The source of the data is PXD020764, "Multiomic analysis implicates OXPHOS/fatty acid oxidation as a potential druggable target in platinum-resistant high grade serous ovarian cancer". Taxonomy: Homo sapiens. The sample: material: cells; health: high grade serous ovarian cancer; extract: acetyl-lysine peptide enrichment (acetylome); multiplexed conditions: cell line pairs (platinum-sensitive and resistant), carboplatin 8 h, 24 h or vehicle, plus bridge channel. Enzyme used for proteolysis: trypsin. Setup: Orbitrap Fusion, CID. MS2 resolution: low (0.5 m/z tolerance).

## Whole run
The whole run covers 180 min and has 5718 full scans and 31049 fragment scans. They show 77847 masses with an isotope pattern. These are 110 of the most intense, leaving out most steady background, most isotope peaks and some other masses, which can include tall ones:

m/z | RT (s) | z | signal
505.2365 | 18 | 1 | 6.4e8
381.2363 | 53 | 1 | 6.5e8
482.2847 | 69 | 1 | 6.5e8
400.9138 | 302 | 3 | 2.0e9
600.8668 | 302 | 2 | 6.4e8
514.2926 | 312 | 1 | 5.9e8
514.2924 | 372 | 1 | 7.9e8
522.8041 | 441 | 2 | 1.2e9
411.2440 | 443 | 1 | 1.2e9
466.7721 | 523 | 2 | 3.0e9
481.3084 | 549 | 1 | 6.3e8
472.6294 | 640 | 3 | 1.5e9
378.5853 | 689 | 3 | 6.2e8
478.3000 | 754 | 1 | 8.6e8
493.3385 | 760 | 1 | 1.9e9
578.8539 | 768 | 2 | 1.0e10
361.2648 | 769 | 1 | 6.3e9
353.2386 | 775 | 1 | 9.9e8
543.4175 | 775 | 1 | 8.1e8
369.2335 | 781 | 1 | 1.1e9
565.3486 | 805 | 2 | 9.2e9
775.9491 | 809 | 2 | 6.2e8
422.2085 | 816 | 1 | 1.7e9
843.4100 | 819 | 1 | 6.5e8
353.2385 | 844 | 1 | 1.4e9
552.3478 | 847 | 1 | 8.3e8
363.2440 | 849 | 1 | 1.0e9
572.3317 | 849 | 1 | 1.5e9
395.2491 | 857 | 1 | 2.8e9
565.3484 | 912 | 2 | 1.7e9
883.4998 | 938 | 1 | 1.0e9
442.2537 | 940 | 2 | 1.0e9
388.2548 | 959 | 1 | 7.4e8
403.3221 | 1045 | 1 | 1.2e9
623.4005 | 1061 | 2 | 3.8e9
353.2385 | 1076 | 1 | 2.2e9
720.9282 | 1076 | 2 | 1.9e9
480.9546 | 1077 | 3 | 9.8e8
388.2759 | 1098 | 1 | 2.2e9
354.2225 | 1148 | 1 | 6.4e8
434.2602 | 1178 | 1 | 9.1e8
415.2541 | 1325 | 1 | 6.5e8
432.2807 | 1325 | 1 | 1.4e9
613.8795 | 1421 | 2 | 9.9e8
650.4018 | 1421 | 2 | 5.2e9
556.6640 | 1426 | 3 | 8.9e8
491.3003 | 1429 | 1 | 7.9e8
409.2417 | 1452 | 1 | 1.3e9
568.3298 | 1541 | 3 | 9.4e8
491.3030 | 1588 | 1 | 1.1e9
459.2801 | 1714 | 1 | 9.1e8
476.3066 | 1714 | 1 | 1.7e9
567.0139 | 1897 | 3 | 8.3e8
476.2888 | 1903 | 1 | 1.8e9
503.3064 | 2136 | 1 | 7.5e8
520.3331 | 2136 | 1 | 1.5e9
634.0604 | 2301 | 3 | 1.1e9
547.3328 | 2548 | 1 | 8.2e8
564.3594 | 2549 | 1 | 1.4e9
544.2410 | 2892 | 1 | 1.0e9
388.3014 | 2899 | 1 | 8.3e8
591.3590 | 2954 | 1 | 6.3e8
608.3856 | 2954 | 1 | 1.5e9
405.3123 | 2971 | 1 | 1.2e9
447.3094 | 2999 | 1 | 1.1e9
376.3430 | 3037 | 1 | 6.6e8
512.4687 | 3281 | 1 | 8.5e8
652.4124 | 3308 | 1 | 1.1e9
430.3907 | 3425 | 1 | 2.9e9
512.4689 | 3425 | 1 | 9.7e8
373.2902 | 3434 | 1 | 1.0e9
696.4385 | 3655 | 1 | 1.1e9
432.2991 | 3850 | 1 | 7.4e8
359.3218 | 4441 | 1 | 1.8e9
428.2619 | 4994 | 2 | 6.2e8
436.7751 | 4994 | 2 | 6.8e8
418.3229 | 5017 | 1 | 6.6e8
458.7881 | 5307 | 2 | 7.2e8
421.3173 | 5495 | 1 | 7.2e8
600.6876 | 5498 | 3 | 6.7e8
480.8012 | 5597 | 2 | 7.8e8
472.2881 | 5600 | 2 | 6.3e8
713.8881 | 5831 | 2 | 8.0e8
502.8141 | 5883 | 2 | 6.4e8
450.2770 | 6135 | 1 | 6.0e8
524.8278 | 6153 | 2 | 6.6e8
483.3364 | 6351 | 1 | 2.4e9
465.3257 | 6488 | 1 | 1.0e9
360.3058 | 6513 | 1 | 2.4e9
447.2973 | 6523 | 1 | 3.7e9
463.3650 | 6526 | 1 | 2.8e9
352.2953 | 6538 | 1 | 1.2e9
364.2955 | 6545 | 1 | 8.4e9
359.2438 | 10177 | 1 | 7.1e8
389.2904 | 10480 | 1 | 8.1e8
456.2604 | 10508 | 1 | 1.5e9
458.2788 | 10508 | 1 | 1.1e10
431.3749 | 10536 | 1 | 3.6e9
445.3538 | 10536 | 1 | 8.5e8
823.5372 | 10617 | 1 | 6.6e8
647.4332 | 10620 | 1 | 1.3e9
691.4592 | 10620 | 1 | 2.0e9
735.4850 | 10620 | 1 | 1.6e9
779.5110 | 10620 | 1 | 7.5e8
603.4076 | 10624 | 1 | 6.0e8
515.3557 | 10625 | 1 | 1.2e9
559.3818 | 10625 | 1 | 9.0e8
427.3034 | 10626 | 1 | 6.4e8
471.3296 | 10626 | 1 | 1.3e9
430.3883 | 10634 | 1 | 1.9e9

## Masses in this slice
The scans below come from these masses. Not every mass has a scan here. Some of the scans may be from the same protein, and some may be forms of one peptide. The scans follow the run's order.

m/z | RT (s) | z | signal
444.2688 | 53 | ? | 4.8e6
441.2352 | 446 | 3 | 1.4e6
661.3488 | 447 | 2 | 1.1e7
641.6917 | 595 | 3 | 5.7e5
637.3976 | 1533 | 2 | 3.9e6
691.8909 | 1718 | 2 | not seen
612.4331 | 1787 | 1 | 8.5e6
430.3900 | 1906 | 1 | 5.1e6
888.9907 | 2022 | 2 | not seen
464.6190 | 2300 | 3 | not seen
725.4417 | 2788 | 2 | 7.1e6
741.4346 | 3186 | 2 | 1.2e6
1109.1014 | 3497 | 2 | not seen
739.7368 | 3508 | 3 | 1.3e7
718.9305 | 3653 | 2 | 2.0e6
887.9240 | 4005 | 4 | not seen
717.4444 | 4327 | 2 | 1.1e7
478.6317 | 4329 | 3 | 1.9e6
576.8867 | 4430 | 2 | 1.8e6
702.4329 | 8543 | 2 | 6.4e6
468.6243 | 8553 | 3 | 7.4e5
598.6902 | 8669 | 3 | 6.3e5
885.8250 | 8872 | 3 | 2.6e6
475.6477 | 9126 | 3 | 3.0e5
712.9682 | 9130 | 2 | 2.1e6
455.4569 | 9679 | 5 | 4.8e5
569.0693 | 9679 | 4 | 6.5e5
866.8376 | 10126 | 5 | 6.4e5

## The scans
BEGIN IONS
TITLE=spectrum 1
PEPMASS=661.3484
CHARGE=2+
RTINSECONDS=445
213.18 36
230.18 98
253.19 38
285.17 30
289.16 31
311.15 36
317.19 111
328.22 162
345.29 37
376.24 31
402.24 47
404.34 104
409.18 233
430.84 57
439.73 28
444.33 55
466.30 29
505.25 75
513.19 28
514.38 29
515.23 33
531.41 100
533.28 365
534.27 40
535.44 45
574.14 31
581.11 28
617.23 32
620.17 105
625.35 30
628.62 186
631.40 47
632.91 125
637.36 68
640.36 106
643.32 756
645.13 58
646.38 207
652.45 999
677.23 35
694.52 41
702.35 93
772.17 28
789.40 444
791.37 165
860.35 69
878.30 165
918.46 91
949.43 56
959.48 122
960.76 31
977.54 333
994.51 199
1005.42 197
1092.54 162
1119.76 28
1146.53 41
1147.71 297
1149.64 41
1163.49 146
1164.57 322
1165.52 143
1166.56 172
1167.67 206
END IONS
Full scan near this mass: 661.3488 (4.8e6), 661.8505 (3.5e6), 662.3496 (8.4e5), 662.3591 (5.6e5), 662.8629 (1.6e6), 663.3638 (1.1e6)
What each peak is: [(345.29, "y2 +K(ac)R"), (444.33, "y3 +V"), (531.41, "y4 +S"), (702.35, "y6 +GN"), (789.40, "y7 +S"), (918.46, "y8 +E"), (1005.42, "y9 +S"), (317.19, "b1 +(tmt)-S"), (404.34, "b2 +S"), (533.28, "b3 +E"), (620.17, "b4 +S"), (677.23, "b5 +G"), (791.37, "b6 +N"), (878.30, "b7 +S"), (977.54, "b8 +V"), (1147.71, "b9 +K(ac)"), (328.22, "y2-NH3"), (514.38, "y4-NH3"), (515.23, "b3-H2O"), (860.35, "b7-H2O"), (959.48, "b8-H2O"), (289.16, "a1"), (376.24, "a2"), (505.25, "a3"), (949.43, "a8"), (652.45, "prec-H2O²⁺"), (534.27, "b3+i")]
Candidates, best first:
1. (tmt)-SSESGNSVK(ac)R, very strong
Protein: PSME3-interacting protein (PSME3IP1, Q9GZU8)

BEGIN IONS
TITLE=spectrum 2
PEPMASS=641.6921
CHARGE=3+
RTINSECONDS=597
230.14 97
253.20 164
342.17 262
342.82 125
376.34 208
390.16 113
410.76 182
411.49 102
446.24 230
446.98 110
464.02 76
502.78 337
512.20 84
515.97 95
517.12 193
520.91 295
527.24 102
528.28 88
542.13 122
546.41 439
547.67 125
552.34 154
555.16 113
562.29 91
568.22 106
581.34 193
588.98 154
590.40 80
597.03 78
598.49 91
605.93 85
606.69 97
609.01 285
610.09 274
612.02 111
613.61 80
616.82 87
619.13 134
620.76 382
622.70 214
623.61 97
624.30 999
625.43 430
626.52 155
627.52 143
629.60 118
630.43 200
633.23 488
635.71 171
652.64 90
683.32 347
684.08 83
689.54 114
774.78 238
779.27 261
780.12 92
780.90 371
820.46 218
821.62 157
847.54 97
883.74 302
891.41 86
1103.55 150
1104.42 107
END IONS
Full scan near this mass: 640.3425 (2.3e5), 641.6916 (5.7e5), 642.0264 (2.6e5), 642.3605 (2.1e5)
What each peak is: [(376.34, "y1 +K(tmt)"), (546.41, "y2 +K(ac)"), (683.32, "y3 +H"), (820.46, "y4 +H"), (410.76, "y4²⁺"), (517.12, "y6²⁺ +IV"), (581.34, "y7²⁺ +E"), (779.27, "y10²⁺ +HEE"), (633.23, "b3 +(tmt)-HHE"), (891.41, "b5 +EE"), (446.24, "b5²⁺"), (502.78, "b6²⁺ +I"), (1103.55, "b7 +V"), (552.34, "b7²⁺"), (620.76, "b8²⁺ +H"), (689.54, "b9²⁺ +H"), (612.02, "b8-H2O²⁺"), (635.71, "prec-H2O³⁺"), (1104.42, "b7+i")]
Candidates, best first:
1. (tmt)-HHEEEIVHHK(ac)K(tmt), very strong
Protein: ATPase inhibitor, mitochondrial (ATP5IF1, Q9UII2)

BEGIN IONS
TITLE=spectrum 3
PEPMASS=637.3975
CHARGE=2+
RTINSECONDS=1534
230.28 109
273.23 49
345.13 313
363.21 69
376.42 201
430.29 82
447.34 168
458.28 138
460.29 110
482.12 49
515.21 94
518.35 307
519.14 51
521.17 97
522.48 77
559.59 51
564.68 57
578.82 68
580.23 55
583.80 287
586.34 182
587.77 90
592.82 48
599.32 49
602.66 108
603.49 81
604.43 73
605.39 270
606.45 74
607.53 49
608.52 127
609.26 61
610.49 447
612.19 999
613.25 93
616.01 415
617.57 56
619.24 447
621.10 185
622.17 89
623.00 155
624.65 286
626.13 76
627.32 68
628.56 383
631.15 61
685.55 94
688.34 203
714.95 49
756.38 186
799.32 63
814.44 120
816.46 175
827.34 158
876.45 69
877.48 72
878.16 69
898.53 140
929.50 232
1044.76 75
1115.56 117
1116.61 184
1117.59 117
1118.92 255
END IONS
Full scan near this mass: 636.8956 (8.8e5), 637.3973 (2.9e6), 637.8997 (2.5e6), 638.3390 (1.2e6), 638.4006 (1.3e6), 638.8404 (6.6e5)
What each peak is: [(447.34, "y2 +AK(tmt)"), (518.35, "y3 +A"), (688.34, "y4 +K(ac)"), (816.46, "y5 +Q"), (929.50, "y6 +I"), (345.13, "b1 +(tmt)-D"), (458.28, "b2 +I"), (586.34, "b3 +Q"), (756.38, "b4 +K(ac)"), (827.34, "b5 +A"), (898.53, "b6 +A"), (430.29, "a2 or y2-NH3"), (628.56, "prec-H2O²⁺")]
Candidates, best first:
1. (tmt)-DIQK(ac)AAK(tmt), very strong
Protein: Delta-1-pyrroline-5-carboxylate synthase (ALDH18A1, P54886)

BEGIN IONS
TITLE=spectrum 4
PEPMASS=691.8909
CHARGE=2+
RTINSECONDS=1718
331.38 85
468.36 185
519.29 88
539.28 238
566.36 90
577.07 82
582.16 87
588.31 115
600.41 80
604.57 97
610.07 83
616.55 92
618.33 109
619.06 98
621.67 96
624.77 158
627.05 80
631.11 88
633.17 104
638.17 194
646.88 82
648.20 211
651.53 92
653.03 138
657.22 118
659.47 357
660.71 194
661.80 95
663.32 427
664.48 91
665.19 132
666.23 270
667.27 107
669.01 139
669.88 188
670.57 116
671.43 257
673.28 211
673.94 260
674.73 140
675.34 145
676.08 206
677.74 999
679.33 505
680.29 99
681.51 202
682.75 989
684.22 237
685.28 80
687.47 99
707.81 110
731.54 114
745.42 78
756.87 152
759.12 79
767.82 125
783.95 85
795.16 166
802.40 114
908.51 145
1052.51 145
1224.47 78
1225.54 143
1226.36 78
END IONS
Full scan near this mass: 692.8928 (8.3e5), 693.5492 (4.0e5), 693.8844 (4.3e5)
What each peak is: [(588.31, "y4"), (687.47, "y5 +V"), (802.40, "y6 +D"), (1052.51, "y8 +HI"), (331.38, "b1 +(tmt)-T"), (468.36, "b2 +H"), (908.51, "b6"), (682.75, "prec-H2O²⁺")]
Candidates, best first:
1. (tmt)-THIDVIHYR, very strong
Protein: DNA replication licensing factor MCM4 (MCM4, P33991)

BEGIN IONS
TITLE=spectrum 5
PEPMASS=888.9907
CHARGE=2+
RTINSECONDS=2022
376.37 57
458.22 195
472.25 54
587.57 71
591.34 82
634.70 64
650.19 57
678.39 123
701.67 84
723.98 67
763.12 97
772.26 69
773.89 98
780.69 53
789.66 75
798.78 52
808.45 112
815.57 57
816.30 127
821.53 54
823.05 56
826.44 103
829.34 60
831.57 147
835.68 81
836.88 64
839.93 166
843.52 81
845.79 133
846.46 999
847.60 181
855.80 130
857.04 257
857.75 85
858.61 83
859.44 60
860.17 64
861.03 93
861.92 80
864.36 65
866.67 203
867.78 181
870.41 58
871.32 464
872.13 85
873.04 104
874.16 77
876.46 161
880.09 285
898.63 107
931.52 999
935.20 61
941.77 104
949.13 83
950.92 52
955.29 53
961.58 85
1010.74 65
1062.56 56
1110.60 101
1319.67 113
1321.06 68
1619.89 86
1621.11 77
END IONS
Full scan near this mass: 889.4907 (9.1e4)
What each peak is: [(376.37, "y1 +K(tmt)"), (591.34, "y3 +NT"), (678.39, "y4 +S"), (846.46, "y6 +PA"), (961.58, "y7 +D"), (1062.56, "y8 +T"), (1319.67, "y10 +SK(ac)"), (458.22, "b2 +(tmt)-LD"), (816.30, "b5 +SK(ac)T"), (931.52, "b6 +D"), (829.34, "y6-NH3"), (472.25, "y7-H2O²⁺"), (880.09, "prec-H2O²⁺"), (847.60, "y6+i")]
Candidates, best first:
1. (tmt)-LDSK(ac)TDPASNTK(tmt), very strong
Protein: Nuclear receptor coactivator 2 (NCOA2, Q15596)

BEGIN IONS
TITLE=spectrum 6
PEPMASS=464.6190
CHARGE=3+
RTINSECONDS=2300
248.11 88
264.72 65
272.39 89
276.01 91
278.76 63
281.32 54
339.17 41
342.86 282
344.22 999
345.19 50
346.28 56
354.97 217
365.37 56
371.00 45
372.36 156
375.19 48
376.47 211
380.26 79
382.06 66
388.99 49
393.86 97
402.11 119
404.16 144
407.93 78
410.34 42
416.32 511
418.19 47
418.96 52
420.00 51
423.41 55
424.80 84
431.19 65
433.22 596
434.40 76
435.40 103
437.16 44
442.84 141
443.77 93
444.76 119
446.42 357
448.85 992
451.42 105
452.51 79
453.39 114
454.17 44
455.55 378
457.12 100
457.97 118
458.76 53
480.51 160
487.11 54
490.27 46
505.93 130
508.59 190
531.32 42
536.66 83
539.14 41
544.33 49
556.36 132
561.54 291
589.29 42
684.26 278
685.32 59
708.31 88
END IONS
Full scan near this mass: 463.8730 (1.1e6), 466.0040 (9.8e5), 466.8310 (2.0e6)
What each peak is: [(433.22, "y2 +GK(tmt)"), (708.31, "y4 +FQ"), (354.97, "y4²⁺"), (457.12, "b2 +(tmt)-GK(ac)"), (556.36, "b3 +V"), (684.26, "b4 +Q"), (342.86, "b4²⁺"), (416.32, "b5²⁺ +F"), (480.51, "b6²⁺ +Q"), (434.40, "y2+i"), (685.32, "b4+i")]
Candidates, best first:
1. (tmt)-GK(ac)VQFQGK(tmt), very strong
Protein: Lupus La protein (SSB, P05455)

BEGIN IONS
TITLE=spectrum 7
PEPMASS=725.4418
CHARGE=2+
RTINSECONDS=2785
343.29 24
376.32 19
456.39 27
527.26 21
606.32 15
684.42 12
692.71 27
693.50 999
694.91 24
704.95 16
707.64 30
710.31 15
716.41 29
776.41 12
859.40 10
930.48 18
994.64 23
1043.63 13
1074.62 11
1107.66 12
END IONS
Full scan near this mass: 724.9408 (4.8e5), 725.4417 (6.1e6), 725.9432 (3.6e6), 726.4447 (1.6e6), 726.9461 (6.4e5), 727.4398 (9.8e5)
What each peak is: [(376.32, "y1 +K(tmt)"), (994.64, "y6"), (343.29, "b1 +(tmt)-L"), (456.39, "b2 +I"), (527.26, "b3 +A"), (1074.62, "b7"), (716.41, "prec-H2O²⁺")]
Candidates, best first:
1. (tmt)-LIAM(ox)K(ac)TEK(tmt), strong
Protein: Nuclear receptor coactivator 2 (NCOA2, Q15596)

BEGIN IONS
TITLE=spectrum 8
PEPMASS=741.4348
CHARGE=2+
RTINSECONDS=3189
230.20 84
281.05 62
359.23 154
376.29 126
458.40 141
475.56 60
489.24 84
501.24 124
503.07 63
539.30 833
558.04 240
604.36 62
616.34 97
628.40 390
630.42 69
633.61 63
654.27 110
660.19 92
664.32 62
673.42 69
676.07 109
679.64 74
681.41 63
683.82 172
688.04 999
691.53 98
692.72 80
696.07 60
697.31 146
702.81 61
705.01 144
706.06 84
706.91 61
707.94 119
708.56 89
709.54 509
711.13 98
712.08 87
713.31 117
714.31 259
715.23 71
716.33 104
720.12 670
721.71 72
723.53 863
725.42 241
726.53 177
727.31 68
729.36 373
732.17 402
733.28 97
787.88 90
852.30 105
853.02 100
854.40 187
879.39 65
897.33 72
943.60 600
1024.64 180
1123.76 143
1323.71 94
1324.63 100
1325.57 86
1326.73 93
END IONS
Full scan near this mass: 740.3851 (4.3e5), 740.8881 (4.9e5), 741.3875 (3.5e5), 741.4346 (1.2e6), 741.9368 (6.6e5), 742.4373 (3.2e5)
What each peak is: [(376.29, "y1 +K(tmt)"), (539.30, "y2 +Y"), (654.27, "y3 +D"), (854.40, "y5 +LS"), (1024.64, "y6 +K(ac)"), (1123.76, "y7 +V"), (359.23, "b1 +(tmt)-E"), (458.40, "b2 +V"), (628.40, "b3 +K(ac)"), (943.60, "b6 +LSD"), (723.53, "b4-H2O"), (732.17, "prec-H2O²⁺")]
Candidates, best first:
1. (tmt)-EVK(ac)LSDYK(tmt), very strong
Protein: Peroxiredoxin-2 (PRDX2, P32119)

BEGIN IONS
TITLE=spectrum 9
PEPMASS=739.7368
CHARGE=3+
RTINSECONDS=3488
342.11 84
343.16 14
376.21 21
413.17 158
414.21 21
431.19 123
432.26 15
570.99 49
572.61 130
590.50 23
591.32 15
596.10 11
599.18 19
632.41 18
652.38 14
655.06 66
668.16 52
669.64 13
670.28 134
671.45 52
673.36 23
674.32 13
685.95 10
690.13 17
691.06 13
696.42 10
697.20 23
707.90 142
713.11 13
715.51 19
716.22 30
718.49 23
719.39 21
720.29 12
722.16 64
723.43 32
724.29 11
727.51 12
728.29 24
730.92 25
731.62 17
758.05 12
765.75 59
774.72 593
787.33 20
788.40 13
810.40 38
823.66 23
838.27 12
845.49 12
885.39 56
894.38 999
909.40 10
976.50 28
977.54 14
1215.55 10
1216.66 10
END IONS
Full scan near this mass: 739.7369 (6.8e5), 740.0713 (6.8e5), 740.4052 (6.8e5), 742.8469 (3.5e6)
What each peak is: [(376.21, "y1 +K(tmt)"), (572.61, "y3 +PV"), (673.36, "y4 +T"), (570.99, "y8²⁺"), (655.06, "y10²⁺ +PA"), (774.72, "y13²⁺ +PAA"), (894.38, "y16²⁺ +PAA"), (431.19, "b4"), (670.28, "b7 +PAA"), (823.66, "b17²⁺"), (342.11, "b3-H2O"), (413.17, "b4-H2O"), (414.21, "b4-H2O+i"), (432.26, "b4+i"), (671.45, "b7+i"), (674.32, "y4+i")]
Candidates, best first:
1. (ac)-SETAPAAPAAPAPAEK(ac)TPVK(tmt), very strong
Protein: Histone H1.4 (H1-4, P10412)

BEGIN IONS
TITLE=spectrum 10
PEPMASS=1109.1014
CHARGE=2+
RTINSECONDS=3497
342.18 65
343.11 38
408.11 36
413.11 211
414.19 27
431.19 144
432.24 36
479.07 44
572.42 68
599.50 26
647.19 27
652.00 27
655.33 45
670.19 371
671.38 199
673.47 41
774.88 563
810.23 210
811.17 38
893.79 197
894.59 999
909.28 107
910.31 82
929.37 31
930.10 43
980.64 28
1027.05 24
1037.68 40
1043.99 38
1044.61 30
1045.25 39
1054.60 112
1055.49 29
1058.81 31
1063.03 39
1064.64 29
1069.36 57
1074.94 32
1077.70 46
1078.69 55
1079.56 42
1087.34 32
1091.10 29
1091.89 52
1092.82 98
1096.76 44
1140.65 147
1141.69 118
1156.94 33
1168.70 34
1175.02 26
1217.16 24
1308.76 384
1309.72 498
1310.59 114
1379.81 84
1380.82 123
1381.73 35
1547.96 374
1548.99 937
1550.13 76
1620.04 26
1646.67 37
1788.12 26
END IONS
The same neutral mass as scan 9, in a different charge state and at about the same time. Shared peaks include scan 9's b4, b7, y3, y4 and y13²⁺.
What each peak is: [(572.42, "y3 +PVK(tmt)"), (673.47, "y4 +T"), (1140.65, "y8"), (1308.76, "y10 +PA"), (1379.81, "y11 +A"), (1547.96, "y13 +PA"), (774.88, "y13²⁺"), (810.23, "y14²⁺ +A"), (893.79, "y16²⁺ +PA"), (1044.61, "y19²⁺ +ETA"), (431.19, "b4"), (670.19, "b7 +PAA"), (909.28, "b10 +PAA"), (342.18, "b3-H2O"), (413.11, "b4-H2O"), (432.24, "b4+i"), (671.38, "b7+i"), (1141.69, "y8+i")]
Candidates, best first:
1. (ac)-SETAPAAPAAPAPAEK(ac)TPVK(tmt), very strong
Protein: Histone H1.4 (H1-4, P10412)

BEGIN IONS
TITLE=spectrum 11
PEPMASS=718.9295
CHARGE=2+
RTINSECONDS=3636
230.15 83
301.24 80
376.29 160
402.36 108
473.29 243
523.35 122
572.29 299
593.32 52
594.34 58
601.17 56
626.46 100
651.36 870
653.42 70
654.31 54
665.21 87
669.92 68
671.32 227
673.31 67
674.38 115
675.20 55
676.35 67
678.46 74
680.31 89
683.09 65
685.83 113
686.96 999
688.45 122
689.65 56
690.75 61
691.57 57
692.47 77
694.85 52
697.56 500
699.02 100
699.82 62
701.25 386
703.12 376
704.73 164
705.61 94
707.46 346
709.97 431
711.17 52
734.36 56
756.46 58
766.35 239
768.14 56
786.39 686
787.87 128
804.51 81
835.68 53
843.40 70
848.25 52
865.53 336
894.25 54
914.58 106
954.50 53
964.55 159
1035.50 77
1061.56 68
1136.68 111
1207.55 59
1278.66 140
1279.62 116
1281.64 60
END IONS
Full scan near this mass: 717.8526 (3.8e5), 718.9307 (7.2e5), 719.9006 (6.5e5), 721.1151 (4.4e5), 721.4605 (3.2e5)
What each peak is: [(376.29, "y1 +K(tmt)"), (523.35, "y2 +F"), (594.34, "y3 +A"), (651.36, "y4 +G"), (766.35, "y5 +D"), (865.53, "y6 +V"), (964.55, "y7 +V"), (1035.50, "y8 +A"), (1136.68, "y9 +T"), (301.24, "b1 +(tmt)-A"), (402.36, "b2 +T"), (473.29, "b3 +A"), (572.29, "b4 +V"), (671.32, "b5 +V"), (786.39, "b6 +D"), (843.40, "b7 +G"), (914.58, "b8 +A"), (1061.56, "b9 +F"), (653.42, "b5-H2O"), (709.97, "prec-H2O²⁺")]
Candidates, best first:
1. (tmt)-ATAVVDGAFK(tmt), very strong
Protein: Peroxiredoxin-2 (PRDX2, P32119)

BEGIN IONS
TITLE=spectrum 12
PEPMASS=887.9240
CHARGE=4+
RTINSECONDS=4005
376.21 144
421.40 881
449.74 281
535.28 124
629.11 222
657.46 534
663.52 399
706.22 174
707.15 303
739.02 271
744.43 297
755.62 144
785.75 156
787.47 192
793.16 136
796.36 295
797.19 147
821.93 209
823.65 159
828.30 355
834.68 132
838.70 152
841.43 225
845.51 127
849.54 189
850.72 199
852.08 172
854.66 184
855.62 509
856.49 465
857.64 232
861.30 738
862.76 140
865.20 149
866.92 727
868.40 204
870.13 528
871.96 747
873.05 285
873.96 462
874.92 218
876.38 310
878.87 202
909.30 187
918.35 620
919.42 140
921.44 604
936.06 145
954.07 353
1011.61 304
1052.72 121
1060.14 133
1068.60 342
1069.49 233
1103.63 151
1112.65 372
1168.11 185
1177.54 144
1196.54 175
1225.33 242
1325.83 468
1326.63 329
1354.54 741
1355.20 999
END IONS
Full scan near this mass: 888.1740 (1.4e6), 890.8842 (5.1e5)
What each peak is: [(376.21, "y1 +K(tmt)"), (744.43, "y4 +PTK(ac)"), (841.43, "y5 +P"), (421.40, "y5²⁺"), (449.74, "y6²⁺ +G"), (629.11, "y9²⁺ +RDS"), (657.46, "y10²⁺ +G"), (739.02, "y11²⁺ +Y"), (861.30, "y13²⁺ +ED"), (918.35, "y14²⁺ +D"), (954.07, "y15²⁺ +A"), (1011.61, "y16²⁺ +D"), (1112.65, "y18²⁺ +SD"), (1177.54, "y19²⁺ +E"), (706.22, "b4"), (921.44, "b6 +SQ"), (1068.60, "b7 +F"), (1196.54, "b8 +Q"), (1225.33, "b19²⁺"), (1354.54, "b22²⁺ +DSG"), (852.08, "y13-H2O²⁺"), (1060.14, "y17-H2O²⁺"), (1103.63, "y18-H2O²⁺"), (1325.83, "b9 or b21²⁺"), (1069.49, "b7+i")]
Candidates, best first:
1. (tmt)-VVDYSQFQESDDADEDYGRDSGPPTK(ac)K(tmt), very strong
Protein: Nuclear ubiquitous casein and cyclin-dependent kinase substrate 1 (NUCKS1, Q9H1E3)

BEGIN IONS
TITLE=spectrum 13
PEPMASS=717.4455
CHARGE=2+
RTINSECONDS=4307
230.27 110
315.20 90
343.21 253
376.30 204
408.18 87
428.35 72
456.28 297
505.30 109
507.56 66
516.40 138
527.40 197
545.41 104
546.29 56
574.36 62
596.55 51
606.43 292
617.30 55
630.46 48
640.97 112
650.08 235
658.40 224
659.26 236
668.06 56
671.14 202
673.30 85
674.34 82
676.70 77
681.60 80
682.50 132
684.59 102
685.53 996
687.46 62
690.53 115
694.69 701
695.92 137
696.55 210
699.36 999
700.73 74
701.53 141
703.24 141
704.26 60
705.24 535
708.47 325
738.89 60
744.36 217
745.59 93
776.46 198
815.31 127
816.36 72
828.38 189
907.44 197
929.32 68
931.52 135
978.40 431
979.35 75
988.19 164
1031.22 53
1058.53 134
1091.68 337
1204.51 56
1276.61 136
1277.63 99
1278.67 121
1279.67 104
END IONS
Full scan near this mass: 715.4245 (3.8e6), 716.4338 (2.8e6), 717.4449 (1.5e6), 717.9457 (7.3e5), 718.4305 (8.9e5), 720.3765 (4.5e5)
Compared with scan 7, this peptide measures about 15.99 Da lighter. The peaks in common include scan 7's b1, b2, b3 and y1. Shifted by that mass: that scan's b7 to 1058.53, y6 to 978.40.
What each peak is: [(376.30, "y1 +K(tmt)"), (505.30, "y2 +E"), (606.43, "y3 +T"), (776.46, "y4 +K(ac)"), (907.44, "y5 +M"), (978.40, "y6 +A"), (1091.68, "y7 +I"), (343.21, "b1 +(tmt)-L"), (456.28, "b2 +I"), (527.40, "b3 +A"), (658.40, "b4 +M"), (828.38, "b5 +K(ac)"), (1058.53, "b7 +TE"), (315.20, "a1"), (428.35, "a2"), (630.46, "a4"), (708.47, "prec-H2O²⁺"), (979.35, "y6+i")]
Candidates, best first:
1. (tmt)-LIAMK(ac)TEK(tmt), very strong
Protein: Nuclear receptor coactivator 2 (NCOA2, Q15596)

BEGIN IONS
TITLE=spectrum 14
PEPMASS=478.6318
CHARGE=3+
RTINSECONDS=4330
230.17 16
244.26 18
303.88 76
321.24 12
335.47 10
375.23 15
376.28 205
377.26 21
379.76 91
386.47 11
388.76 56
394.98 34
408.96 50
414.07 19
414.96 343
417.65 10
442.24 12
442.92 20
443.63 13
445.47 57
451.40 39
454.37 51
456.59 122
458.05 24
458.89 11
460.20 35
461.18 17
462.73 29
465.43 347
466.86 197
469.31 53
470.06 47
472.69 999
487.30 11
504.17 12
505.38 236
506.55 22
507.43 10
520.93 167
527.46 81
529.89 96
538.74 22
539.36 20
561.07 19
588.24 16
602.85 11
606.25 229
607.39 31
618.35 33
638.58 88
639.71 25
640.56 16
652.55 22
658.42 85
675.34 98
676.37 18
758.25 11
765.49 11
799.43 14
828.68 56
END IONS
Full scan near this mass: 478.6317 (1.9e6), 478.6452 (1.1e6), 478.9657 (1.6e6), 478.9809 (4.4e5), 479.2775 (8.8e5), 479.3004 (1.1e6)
Same neutral mass as scan 13, in a different charge state and at about the same time. The peaks in common include that scan's b3, b4, b5, y1, y2 and y3.
What each peak is: [(376.28, "y1 +K(tmt)"), (505.38, "y2 +E"), (606.25, "y3 +T"), (388.76, "y4²⁺ +K(ac)"), (454.37, "y5²⁺ +M"), (527.46, "b3 +(tmt)-LIA"), (658.42, "b4 +M"), (828.68, "b5 +K(ac)"), (414.96, "b5²⁺"), (465.43, "b6²⁺ +T"), (529.89, "b7²⁺ +E"), (379.76, "y4-H2O²⁺"), (520.93, "b7-H2O²⁺"), (456.59, "b2 or b6-H2O²⁺"), (472.69, "prec-H2O³⁺"), (377.26, "y1+i"), (506.55, "y2+i"), (607.39, "y3+i")]
Candidates, best first:
1. (tmt)-LIAMK(ac)TEK(tmt), very strong
Protein: Nuclear receptor coactivator 2 (NCOA2, Q15596)

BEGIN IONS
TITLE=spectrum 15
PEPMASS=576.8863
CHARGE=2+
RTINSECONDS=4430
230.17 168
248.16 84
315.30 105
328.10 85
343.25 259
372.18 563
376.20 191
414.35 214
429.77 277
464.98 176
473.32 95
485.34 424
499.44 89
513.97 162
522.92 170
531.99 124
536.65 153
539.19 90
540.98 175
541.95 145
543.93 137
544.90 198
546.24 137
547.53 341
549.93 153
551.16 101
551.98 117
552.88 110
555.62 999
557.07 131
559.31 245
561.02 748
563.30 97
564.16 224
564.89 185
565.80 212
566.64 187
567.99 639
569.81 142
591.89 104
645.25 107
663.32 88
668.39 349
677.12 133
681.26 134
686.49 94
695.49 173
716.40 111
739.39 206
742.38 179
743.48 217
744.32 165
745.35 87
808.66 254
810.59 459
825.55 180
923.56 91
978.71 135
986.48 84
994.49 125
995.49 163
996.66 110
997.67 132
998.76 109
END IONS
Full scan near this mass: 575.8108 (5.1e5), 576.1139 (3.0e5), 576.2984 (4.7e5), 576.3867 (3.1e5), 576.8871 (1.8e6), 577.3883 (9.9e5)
What each peak is: [(668.39, "y5"), (739.39, "y6 +A"), (810.59, "y7 +A"), (343.25, "b1 +(tmt)-L"), (414.35, "b2 +A"), (485.34, "b3 +A"), (695.49, "b5 +PL"), (808.66, "b6 +L"), (978.71, "b7 +K(ac)"), (315.30, "a1"), (567.99, "prec-H2O²⁺")]
Candidates, best first:
1. (tmt)-LAAPLLK(ac)R, very strong
Protein: Delta-1-pyrroline-5-carboxylate synthase (ALDH18A1, P54886)

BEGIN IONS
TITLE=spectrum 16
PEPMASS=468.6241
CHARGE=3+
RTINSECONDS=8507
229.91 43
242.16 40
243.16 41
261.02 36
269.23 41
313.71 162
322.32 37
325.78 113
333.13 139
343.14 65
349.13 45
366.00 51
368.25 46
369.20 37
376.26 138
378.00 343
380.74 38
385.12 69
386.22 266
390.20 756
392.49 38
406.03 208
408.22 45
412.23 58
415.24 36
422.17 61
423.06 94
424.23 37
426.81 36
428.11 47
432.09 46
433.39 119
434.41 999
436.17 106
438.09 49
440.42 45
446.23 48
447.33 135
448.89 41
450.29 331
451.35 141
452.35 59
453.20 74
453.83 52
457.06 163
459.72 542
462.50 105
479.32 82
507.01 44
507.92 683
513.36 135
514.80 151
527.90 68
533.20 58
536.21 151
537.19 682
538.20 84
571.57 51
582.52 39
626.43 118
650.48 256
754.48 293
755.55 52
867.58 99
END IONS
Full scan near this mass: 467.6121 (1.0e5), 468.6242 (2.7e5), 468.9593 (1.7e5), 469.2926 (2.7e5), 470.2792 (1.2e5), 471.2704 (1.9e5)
What each peak is: [(333.13, "y3 +GTR"), (390.20, "y4 +G"), (537.19, "y5 +F"), (269.23, "y5²⁺"), (650.48, "y6 +L"), (325.78, "y6²⁺"), (446.23, "y8²⁺ +LQ"), (513.36, "b3 +(tmt)-GIL"), (626.43, "b4 +L"), (313.71, "b4²⁺"), (754.48, "b5 +Q"), (378.00, "b5²⁺"), (867.58, "b6 +L"), (434.41, "b6²⁺"), (507.92, "b7²⁺ +F"), (536.21, "b8²⁺ +G"), (538.20, "y5+i"), (755.55, "b5+i")]
Candidates, best first:
1. (tmt)-GILLQLFGGTR, very strong
Protein: DNA replication licensing factor MCM4 (MCM4, P33991)

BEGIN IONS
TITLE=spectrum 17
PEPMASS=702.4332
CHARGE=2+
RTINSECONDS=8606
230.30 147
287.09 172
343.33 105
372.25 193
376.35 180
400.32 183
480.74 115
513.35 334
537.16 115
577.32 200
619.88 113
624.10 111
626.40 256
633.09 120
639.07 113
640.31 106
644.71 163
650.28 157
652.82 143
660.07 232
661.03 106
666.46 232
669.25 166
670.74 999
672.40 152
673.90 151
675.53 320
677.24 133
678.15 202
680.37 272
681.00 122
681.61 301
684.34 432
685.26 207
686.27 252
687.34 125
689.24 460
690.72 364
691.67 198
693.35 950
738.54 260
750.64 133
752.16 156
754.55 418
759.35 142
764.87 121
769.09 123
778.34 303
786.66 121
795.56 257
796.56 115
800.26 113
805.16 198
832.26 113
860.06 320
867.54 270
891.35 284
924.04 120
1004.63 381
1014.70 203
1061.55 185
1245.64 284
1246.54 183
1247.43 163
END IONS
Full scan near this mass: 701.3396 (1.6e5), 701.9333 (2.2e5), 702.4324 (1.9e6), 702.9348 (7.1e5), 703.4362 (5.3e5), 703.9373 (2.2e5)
Same neutral mass as scan 16, in a different charge state, but 2 min later. Recurring here: scan 16's b3, b4, b5, b6, y5 and y6.
What each peak is: [(537.16, "y5"), (650.28, "y6 +L"), (778.34, "y7 +Q"), (891.35, "y8 +L"), (1004.63, "y9 +L"), (287.09, "b1 +(tmt)-G"), (400.32, "b2 +I"), (513.35, "b3 +L"), (626.40, "b4 +L"), (754.55, "b5 +Q"), (867.54, "b6 +L"), (1014.70, "b7 +F"), (372.25, "a2"), (693.35, "prec-H2O²⁺")]
Candidates, best first:
1. (tmt)-GILLQLFGGTR, very strong
Protein: DNA replication licensing factor MCM4 (MCM4, P33991)

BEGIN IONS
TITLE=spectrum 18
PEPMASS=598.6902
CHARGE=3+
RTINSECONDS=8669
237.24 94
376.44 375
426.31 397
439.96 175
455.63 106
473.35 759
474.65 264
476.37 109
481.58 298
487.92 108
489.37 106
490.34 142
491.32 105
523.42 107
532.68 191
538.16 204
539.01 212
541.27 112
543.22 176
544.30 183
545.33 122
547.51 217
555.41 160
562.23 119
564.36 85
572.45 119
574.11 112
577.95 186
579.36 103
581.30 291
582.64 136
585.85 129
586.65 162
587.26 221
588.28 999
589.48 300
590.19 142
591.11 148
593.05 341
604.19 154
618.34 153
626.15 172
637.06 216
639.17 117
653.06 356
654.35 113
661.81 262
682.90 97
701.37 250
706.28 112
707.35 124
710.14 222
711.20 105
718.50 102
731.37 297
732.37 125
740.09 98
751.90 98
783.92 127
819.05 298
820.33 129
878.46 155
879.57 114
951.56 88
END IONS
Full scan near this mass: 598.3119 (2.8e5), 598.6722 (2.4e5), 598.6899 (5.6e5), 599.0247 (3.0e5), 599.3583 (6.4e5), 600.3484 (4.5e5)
What each peak is: [(473.35, "y2 +PK(tmt)"), (237.24, "y2²⁺"), (588.28, "y3 +D"), (701.37, "y4 +I"), (618.34, "b3 +(tmt)-LQF"), (731.37, "b4 +I"), (878.46, "b5 +F"), (439.96, "b5²⁺"), (490.34, "b6²⁺ +T"), (547.51, "b7²⁺ +N"), (710.14, "b10²⁺ +IDP"), (589.48, "y3+i"), (732.37, "b4+i")]
Candidates, best first:
1. (tmt)-LQFIFTNIDPK(tmt), very strong
Protein: Kinetochore protein Spc25 (SPC25, Q9HBM1)

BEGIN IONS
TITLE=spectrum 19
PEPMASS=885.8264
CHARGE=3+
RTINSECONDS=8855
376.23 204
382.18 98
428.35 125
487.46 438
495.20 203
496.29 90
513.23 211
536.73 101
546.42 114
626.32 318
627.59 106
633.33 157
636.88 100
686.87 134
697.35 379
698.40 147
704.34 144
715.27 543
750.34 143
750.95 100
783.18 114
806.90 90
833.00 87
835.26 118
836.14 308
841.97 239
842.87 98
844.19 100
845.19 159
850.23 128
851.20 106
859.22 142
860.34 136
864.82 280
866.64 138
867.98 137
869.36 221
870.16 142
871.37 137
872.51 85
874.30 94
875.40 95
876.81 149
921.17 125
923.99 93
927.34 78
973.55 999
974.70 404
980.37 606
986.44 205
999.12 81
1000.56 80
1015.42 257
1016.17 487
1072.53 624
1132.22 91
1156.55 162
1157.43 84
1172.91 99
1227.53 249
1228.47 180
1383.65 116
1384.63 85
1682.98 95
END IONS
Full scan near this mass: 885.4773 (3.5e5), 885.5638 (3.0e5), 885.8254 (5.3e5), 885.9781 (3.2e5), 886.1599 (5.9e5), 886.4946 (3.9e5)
What each peak is: [(376.23, "y1 +K(tmt)"), (546.42, "y2 +K(ac)"), (633.33, "y3 +S"), (704.34, "y4 +A"), (973.55, "y7 +PTA"), (487.46, "y7²⁺"), (1072.53, "y8 +V"), (636.88, "y10²⁺ +SL"), (750.34, "y13²⁺ +AGV"), (806.90, "y14²⁺ +L"), (980.37, "y17²⁺ +C(cam)EG"), (513.23, "b5"), (626.32, "b6 +L"), (697.35, "b7 +A"), (986.44, "b9 +C(cam)E"), (1156.55, "b11 +GL"), (1227.53, "b12 +A"), (1383.65, "b14 +GV"), (1682.98, "b17 +SLV"), (841.97, "b17²⁺"), (382.18, "b4-H2O"), (495.20, "b5-H2O"), (833.00, "b17-H2O²⁺"), (715.27, "y12²⁺ or y19³⁺"), (1015.42, "a10 or y18²⁺"), (496.29, "b5-H2O+i"), (698.40, "b7+i"), (974.70, "y7+i"), (1157.43, "b11+i"), (1228.47, "b12+i"), (1384.63, "b14+i")]
Candidates, best first:
1. (ac)-AQASLLAC(cam)EGLAGVSLVPTAASK(ac)K(tmt), very strong
Protein: Zinc finger protein 740 (ZNF740, Q8NDX6)

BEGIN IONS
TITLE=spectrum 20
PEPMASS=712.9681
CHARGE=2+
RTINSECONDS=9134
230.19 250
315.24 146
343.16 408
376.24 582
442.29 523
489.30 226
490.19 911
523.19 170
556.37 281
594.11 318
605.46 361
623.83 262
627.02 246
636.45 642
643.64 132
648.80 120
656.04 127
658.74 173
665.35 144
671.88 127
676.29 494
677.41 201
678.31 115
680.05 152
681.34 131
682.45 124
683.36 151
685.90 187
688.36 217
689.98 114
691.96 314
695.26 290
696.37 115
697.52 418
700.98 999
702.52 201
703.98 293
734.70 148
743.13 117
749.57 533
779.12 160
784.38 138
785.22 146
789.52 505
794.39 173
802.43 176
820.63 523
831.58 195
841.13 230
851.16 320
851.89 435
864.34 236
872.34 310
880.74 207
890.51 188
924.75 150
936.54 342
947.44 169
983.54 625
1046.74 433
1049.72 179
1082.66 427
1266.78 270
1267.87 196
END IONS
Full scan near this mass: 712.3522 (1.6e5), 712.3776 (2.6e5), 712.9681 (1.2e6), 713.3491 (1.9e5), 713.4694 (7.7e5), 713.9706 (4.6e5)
What each peak is: [(376.24, "y1 +K(tmt)"), (489.30, "y2 +L"), (636.45, "y3 +F"), (749.57, "y4 +I"), (820.63, "y5 +A"), (983.54, "y6 +Y"), (1082.66, "y7 +V"), (343.16, "b1 +(tmt)-L"), (442.29, "b2 +V"), (605.46, "b3 +Y"), (676.29, "b4 +A"), (789.52, "b5 +I"), (936.54, "b6 +F"), (1049.72, "b7 +L"), (315.24, "a1"), (703.98, "prec-H2O²⁺"), (677.41, "b4+i")]
Candidates, best first:
1. (tmt)-LVYAIFLK(tmt), very strong
Protein: Plasma alpha-L-fucosidase (FUCA2, Q9BTY2)

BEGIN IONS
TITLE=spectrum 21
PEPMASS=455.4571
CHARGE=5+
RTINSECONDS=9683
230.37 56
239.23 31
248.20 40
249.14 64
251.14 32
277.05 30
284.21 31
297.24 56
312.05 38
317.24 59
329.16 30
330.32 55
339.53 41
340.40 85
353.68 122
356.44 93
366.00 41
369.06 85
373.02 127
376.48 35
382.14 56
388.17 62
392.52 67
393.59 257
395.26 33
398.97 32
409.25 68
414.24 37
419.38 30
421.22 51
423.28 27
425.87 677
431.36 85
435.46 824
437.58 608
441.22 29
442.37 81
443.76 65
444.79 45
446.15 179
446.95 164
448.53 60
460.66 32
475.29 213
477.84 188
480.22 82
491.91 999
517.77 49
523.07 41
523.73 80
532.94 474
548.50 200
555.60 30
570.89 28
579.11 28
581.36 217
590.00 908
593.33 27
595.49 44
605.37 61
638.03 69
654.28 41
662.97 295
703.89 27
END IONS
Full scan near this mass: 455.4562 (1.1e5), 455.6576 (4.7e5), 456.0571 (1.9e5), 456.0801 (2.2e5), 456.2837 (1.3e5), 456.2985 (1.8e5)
What each peak is: [(425.87, "y6²⁺"), (475.29, "y7²⁺ +V"), (532.94, "y8²⁺ +D"), (590.00, "y9²⁺ +N"), (393.59, "y9³⁺"), (431.36, "y10³⁺ +I"), (480.22, "b2 +(tmt)-LH"), (593.33, "b3 +L"), (353.68, "b4²⁺ +I"), (435.46, "b5²⁺ +Y"), (491.91, "b6²⁺ +L"), (548.50, "b7²⁺ +I"), (662.97, "b9²⁺ +ND"), (446.15, "y3-NH3")]
Candidates, best first:
1. (tmt)-LHLIYLINDVLHHC(cam)QR, very strong
Protein: Calcium homeostasis endoplasmic reticulum protein (CHERP, Q8IWX8)

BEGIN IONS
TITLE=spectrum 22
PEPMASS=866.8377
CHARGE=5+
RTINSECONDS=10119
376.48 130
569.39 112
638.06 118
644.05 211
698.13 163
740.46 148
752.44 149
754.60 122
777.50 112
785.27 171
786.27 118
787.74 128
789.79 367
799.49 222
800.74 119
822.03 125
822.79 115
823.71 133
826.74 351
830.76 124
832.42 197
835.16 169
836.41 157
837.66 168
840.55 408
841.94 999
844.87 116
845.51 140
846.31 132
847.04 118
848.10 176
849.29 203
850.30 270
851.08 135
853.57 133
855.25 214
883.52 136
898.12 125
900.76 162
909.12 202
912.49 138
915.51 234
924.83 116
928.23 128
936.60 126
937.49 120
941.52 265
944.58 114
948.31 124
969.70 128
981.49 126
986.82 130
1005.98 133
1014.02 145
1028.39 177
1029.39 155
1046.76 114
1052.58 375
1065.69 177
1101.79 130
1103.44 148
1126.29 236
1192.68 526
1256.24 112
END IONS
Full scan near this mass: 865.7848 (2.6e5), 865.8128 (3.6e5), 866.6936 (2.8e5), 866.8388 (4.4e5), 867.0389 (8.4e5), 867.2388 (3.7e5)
What each peak is: [(569.39, "y5"), (799.49, "y7 +TE"), (936.60, "y8 +H"), (841.94, "y15²⁺"), (1052.58, "y27³⁺"), (752.44, "b4"), (915.51, "b5 +Y"), (1028.39, "b6 +I"), (848.10, "b11²⁺"), (1256.24, "b18²⁺"), (1014.02, "b14²⁺ or y26-H2O³⁺")]
Candidates, best first:
1. (tmt)-NYNMYIFPVHWQFGQLDQHPIDGYLSHTELAPLR selected as M+1, strong
Protein: SPARC (SPARC, P09486)

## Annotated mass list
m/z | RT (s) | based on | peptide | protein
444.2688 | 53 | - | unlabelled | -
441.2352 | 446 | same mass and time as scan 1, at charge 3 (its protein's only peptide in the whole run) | (tmt)-SSESGNSVK(ac)R | PSME3IP1 (rests on one peptide)
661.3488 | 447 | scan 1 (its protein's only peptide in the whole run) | (tmt)-SSESGNSVK(ac)R | PSME3IP1 (rests on one peptide)
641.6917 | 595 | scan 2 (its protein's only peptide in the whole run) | (tmt)-HHEEEIVHHK(ac)K(tmt) | ATP5IF1 (rests on one peptide)
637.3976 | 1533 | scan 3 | (tmt)-DIQK(ac)AAK(tmt) | ALDH18A1
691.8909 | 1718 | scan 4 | (tmt)-THIDVIHYR | MCM4
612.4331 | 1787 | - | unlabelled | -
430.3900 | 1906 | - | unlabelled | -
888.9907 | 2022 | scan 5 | (tmt)-LDSK(ac)TDPASNTK(tmt) | NCOA2
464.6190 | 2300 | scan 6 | (tmt)-GK(ac)VQFQGK(tmt) | SSB
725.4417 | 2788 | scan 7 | (tmt)-LIAM(ox)K(ac)TEK(tmt) | NCOA2
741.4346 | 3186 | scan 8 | (tmt)-EVK(ac)LSDYK(tmt) | PRDX2
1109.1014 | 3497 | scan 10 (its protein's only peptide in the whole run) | (ac)-SETAPAAPAAPAPAEK(ac)TPVK(tmt) | H1-4 (rests on one peptide)
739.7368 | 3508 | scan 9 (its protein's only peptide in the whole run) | (ac)-SETAPAAPAAPAPAEK(ac)TPVK(tmt) | H1-4 (rests on one peptide)
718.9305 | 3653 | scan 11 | (tmt)-ATAVVDGAFK(tmt) | PRDX2
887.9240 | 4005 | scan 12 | (tmt)-VVDYSQFQESDDADEDYGRDSGPPTK(ac)K(tmt) | NUCKS1
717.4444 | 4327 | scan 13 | (tmt)-LIAMK(ac)TEK(tmt) | NCOA2
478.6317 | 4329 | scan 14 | (tmt)-LIAMK(ac)TEK(tmt) | NCOA2
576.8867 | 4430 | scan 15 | (tmt)-LAAPLLK(ac)R | ALDH18A1
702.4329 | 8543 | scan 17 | (tmt)-GILLQLFGGTR | MCM4
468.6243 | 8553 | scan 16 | (tmt)-GILLQLFGGTR | MCM4
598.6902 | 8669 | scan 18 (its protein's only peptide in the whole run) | (tmt)-LQFIFTNIDPK(tmt) | SPC25 (rests on one peptide)
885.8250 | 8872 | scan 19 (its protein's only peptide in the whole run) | (ac)-AQASLLAC(cam)EGLAGVSLVPTAASK(ac)K(tmt) | ZNF740 (rests on one peptide)
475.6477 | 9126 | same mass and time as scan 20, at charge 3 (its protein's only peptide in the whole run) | (tmt)-LVYAIFLK(tmt) | FUCA2 (rests on one peptide)
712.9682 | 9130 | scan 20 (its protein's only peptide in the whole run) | (tmt)-LVYAIFLK(tmt) | FUCA2 (rests on one peptide)
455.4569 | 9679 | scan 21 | (tmt)-LHLIYLINDVLHHC(cam)QR | CHERP
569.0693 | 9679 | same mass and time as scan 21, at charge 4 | (tmt)-LHLIYLINDVLHHC(cam)QR | CHERP
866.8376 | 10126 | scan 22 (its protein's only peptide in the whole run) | (tmt)-NYNMYIFPVHWQFGQLDQHPIDGYLSHTELAPLR selected as M+1 | SPARC (rests on one peptide)

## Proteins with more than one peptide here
- Scans 3 and 15: 2 peptides of Delta-1-pyrroline-5-carboxylate synthase (ALDH18A1, P54886). These scans cover residues 418-425 and 566-572 of its 795 residues.
- Scans 4, 16 and 17: 2 peptides of DNA replication licensing factor MCM4 (MCM4, P33991). These scans cover residues 414-422 and 479-489 of its 863 residues.
- Scans 5, 7, 13 and 14: 2 peptides of Nuclear receptor coactivator 2 (NCOA2, Q15596). These scans cover residues 769-788 of its 1464 residues.
- Scans 8 and 11: 2 peptides of Peroxiredoxin-2 (PRDX2, P32119). These scans cover residues 17-34 of its 198 residues.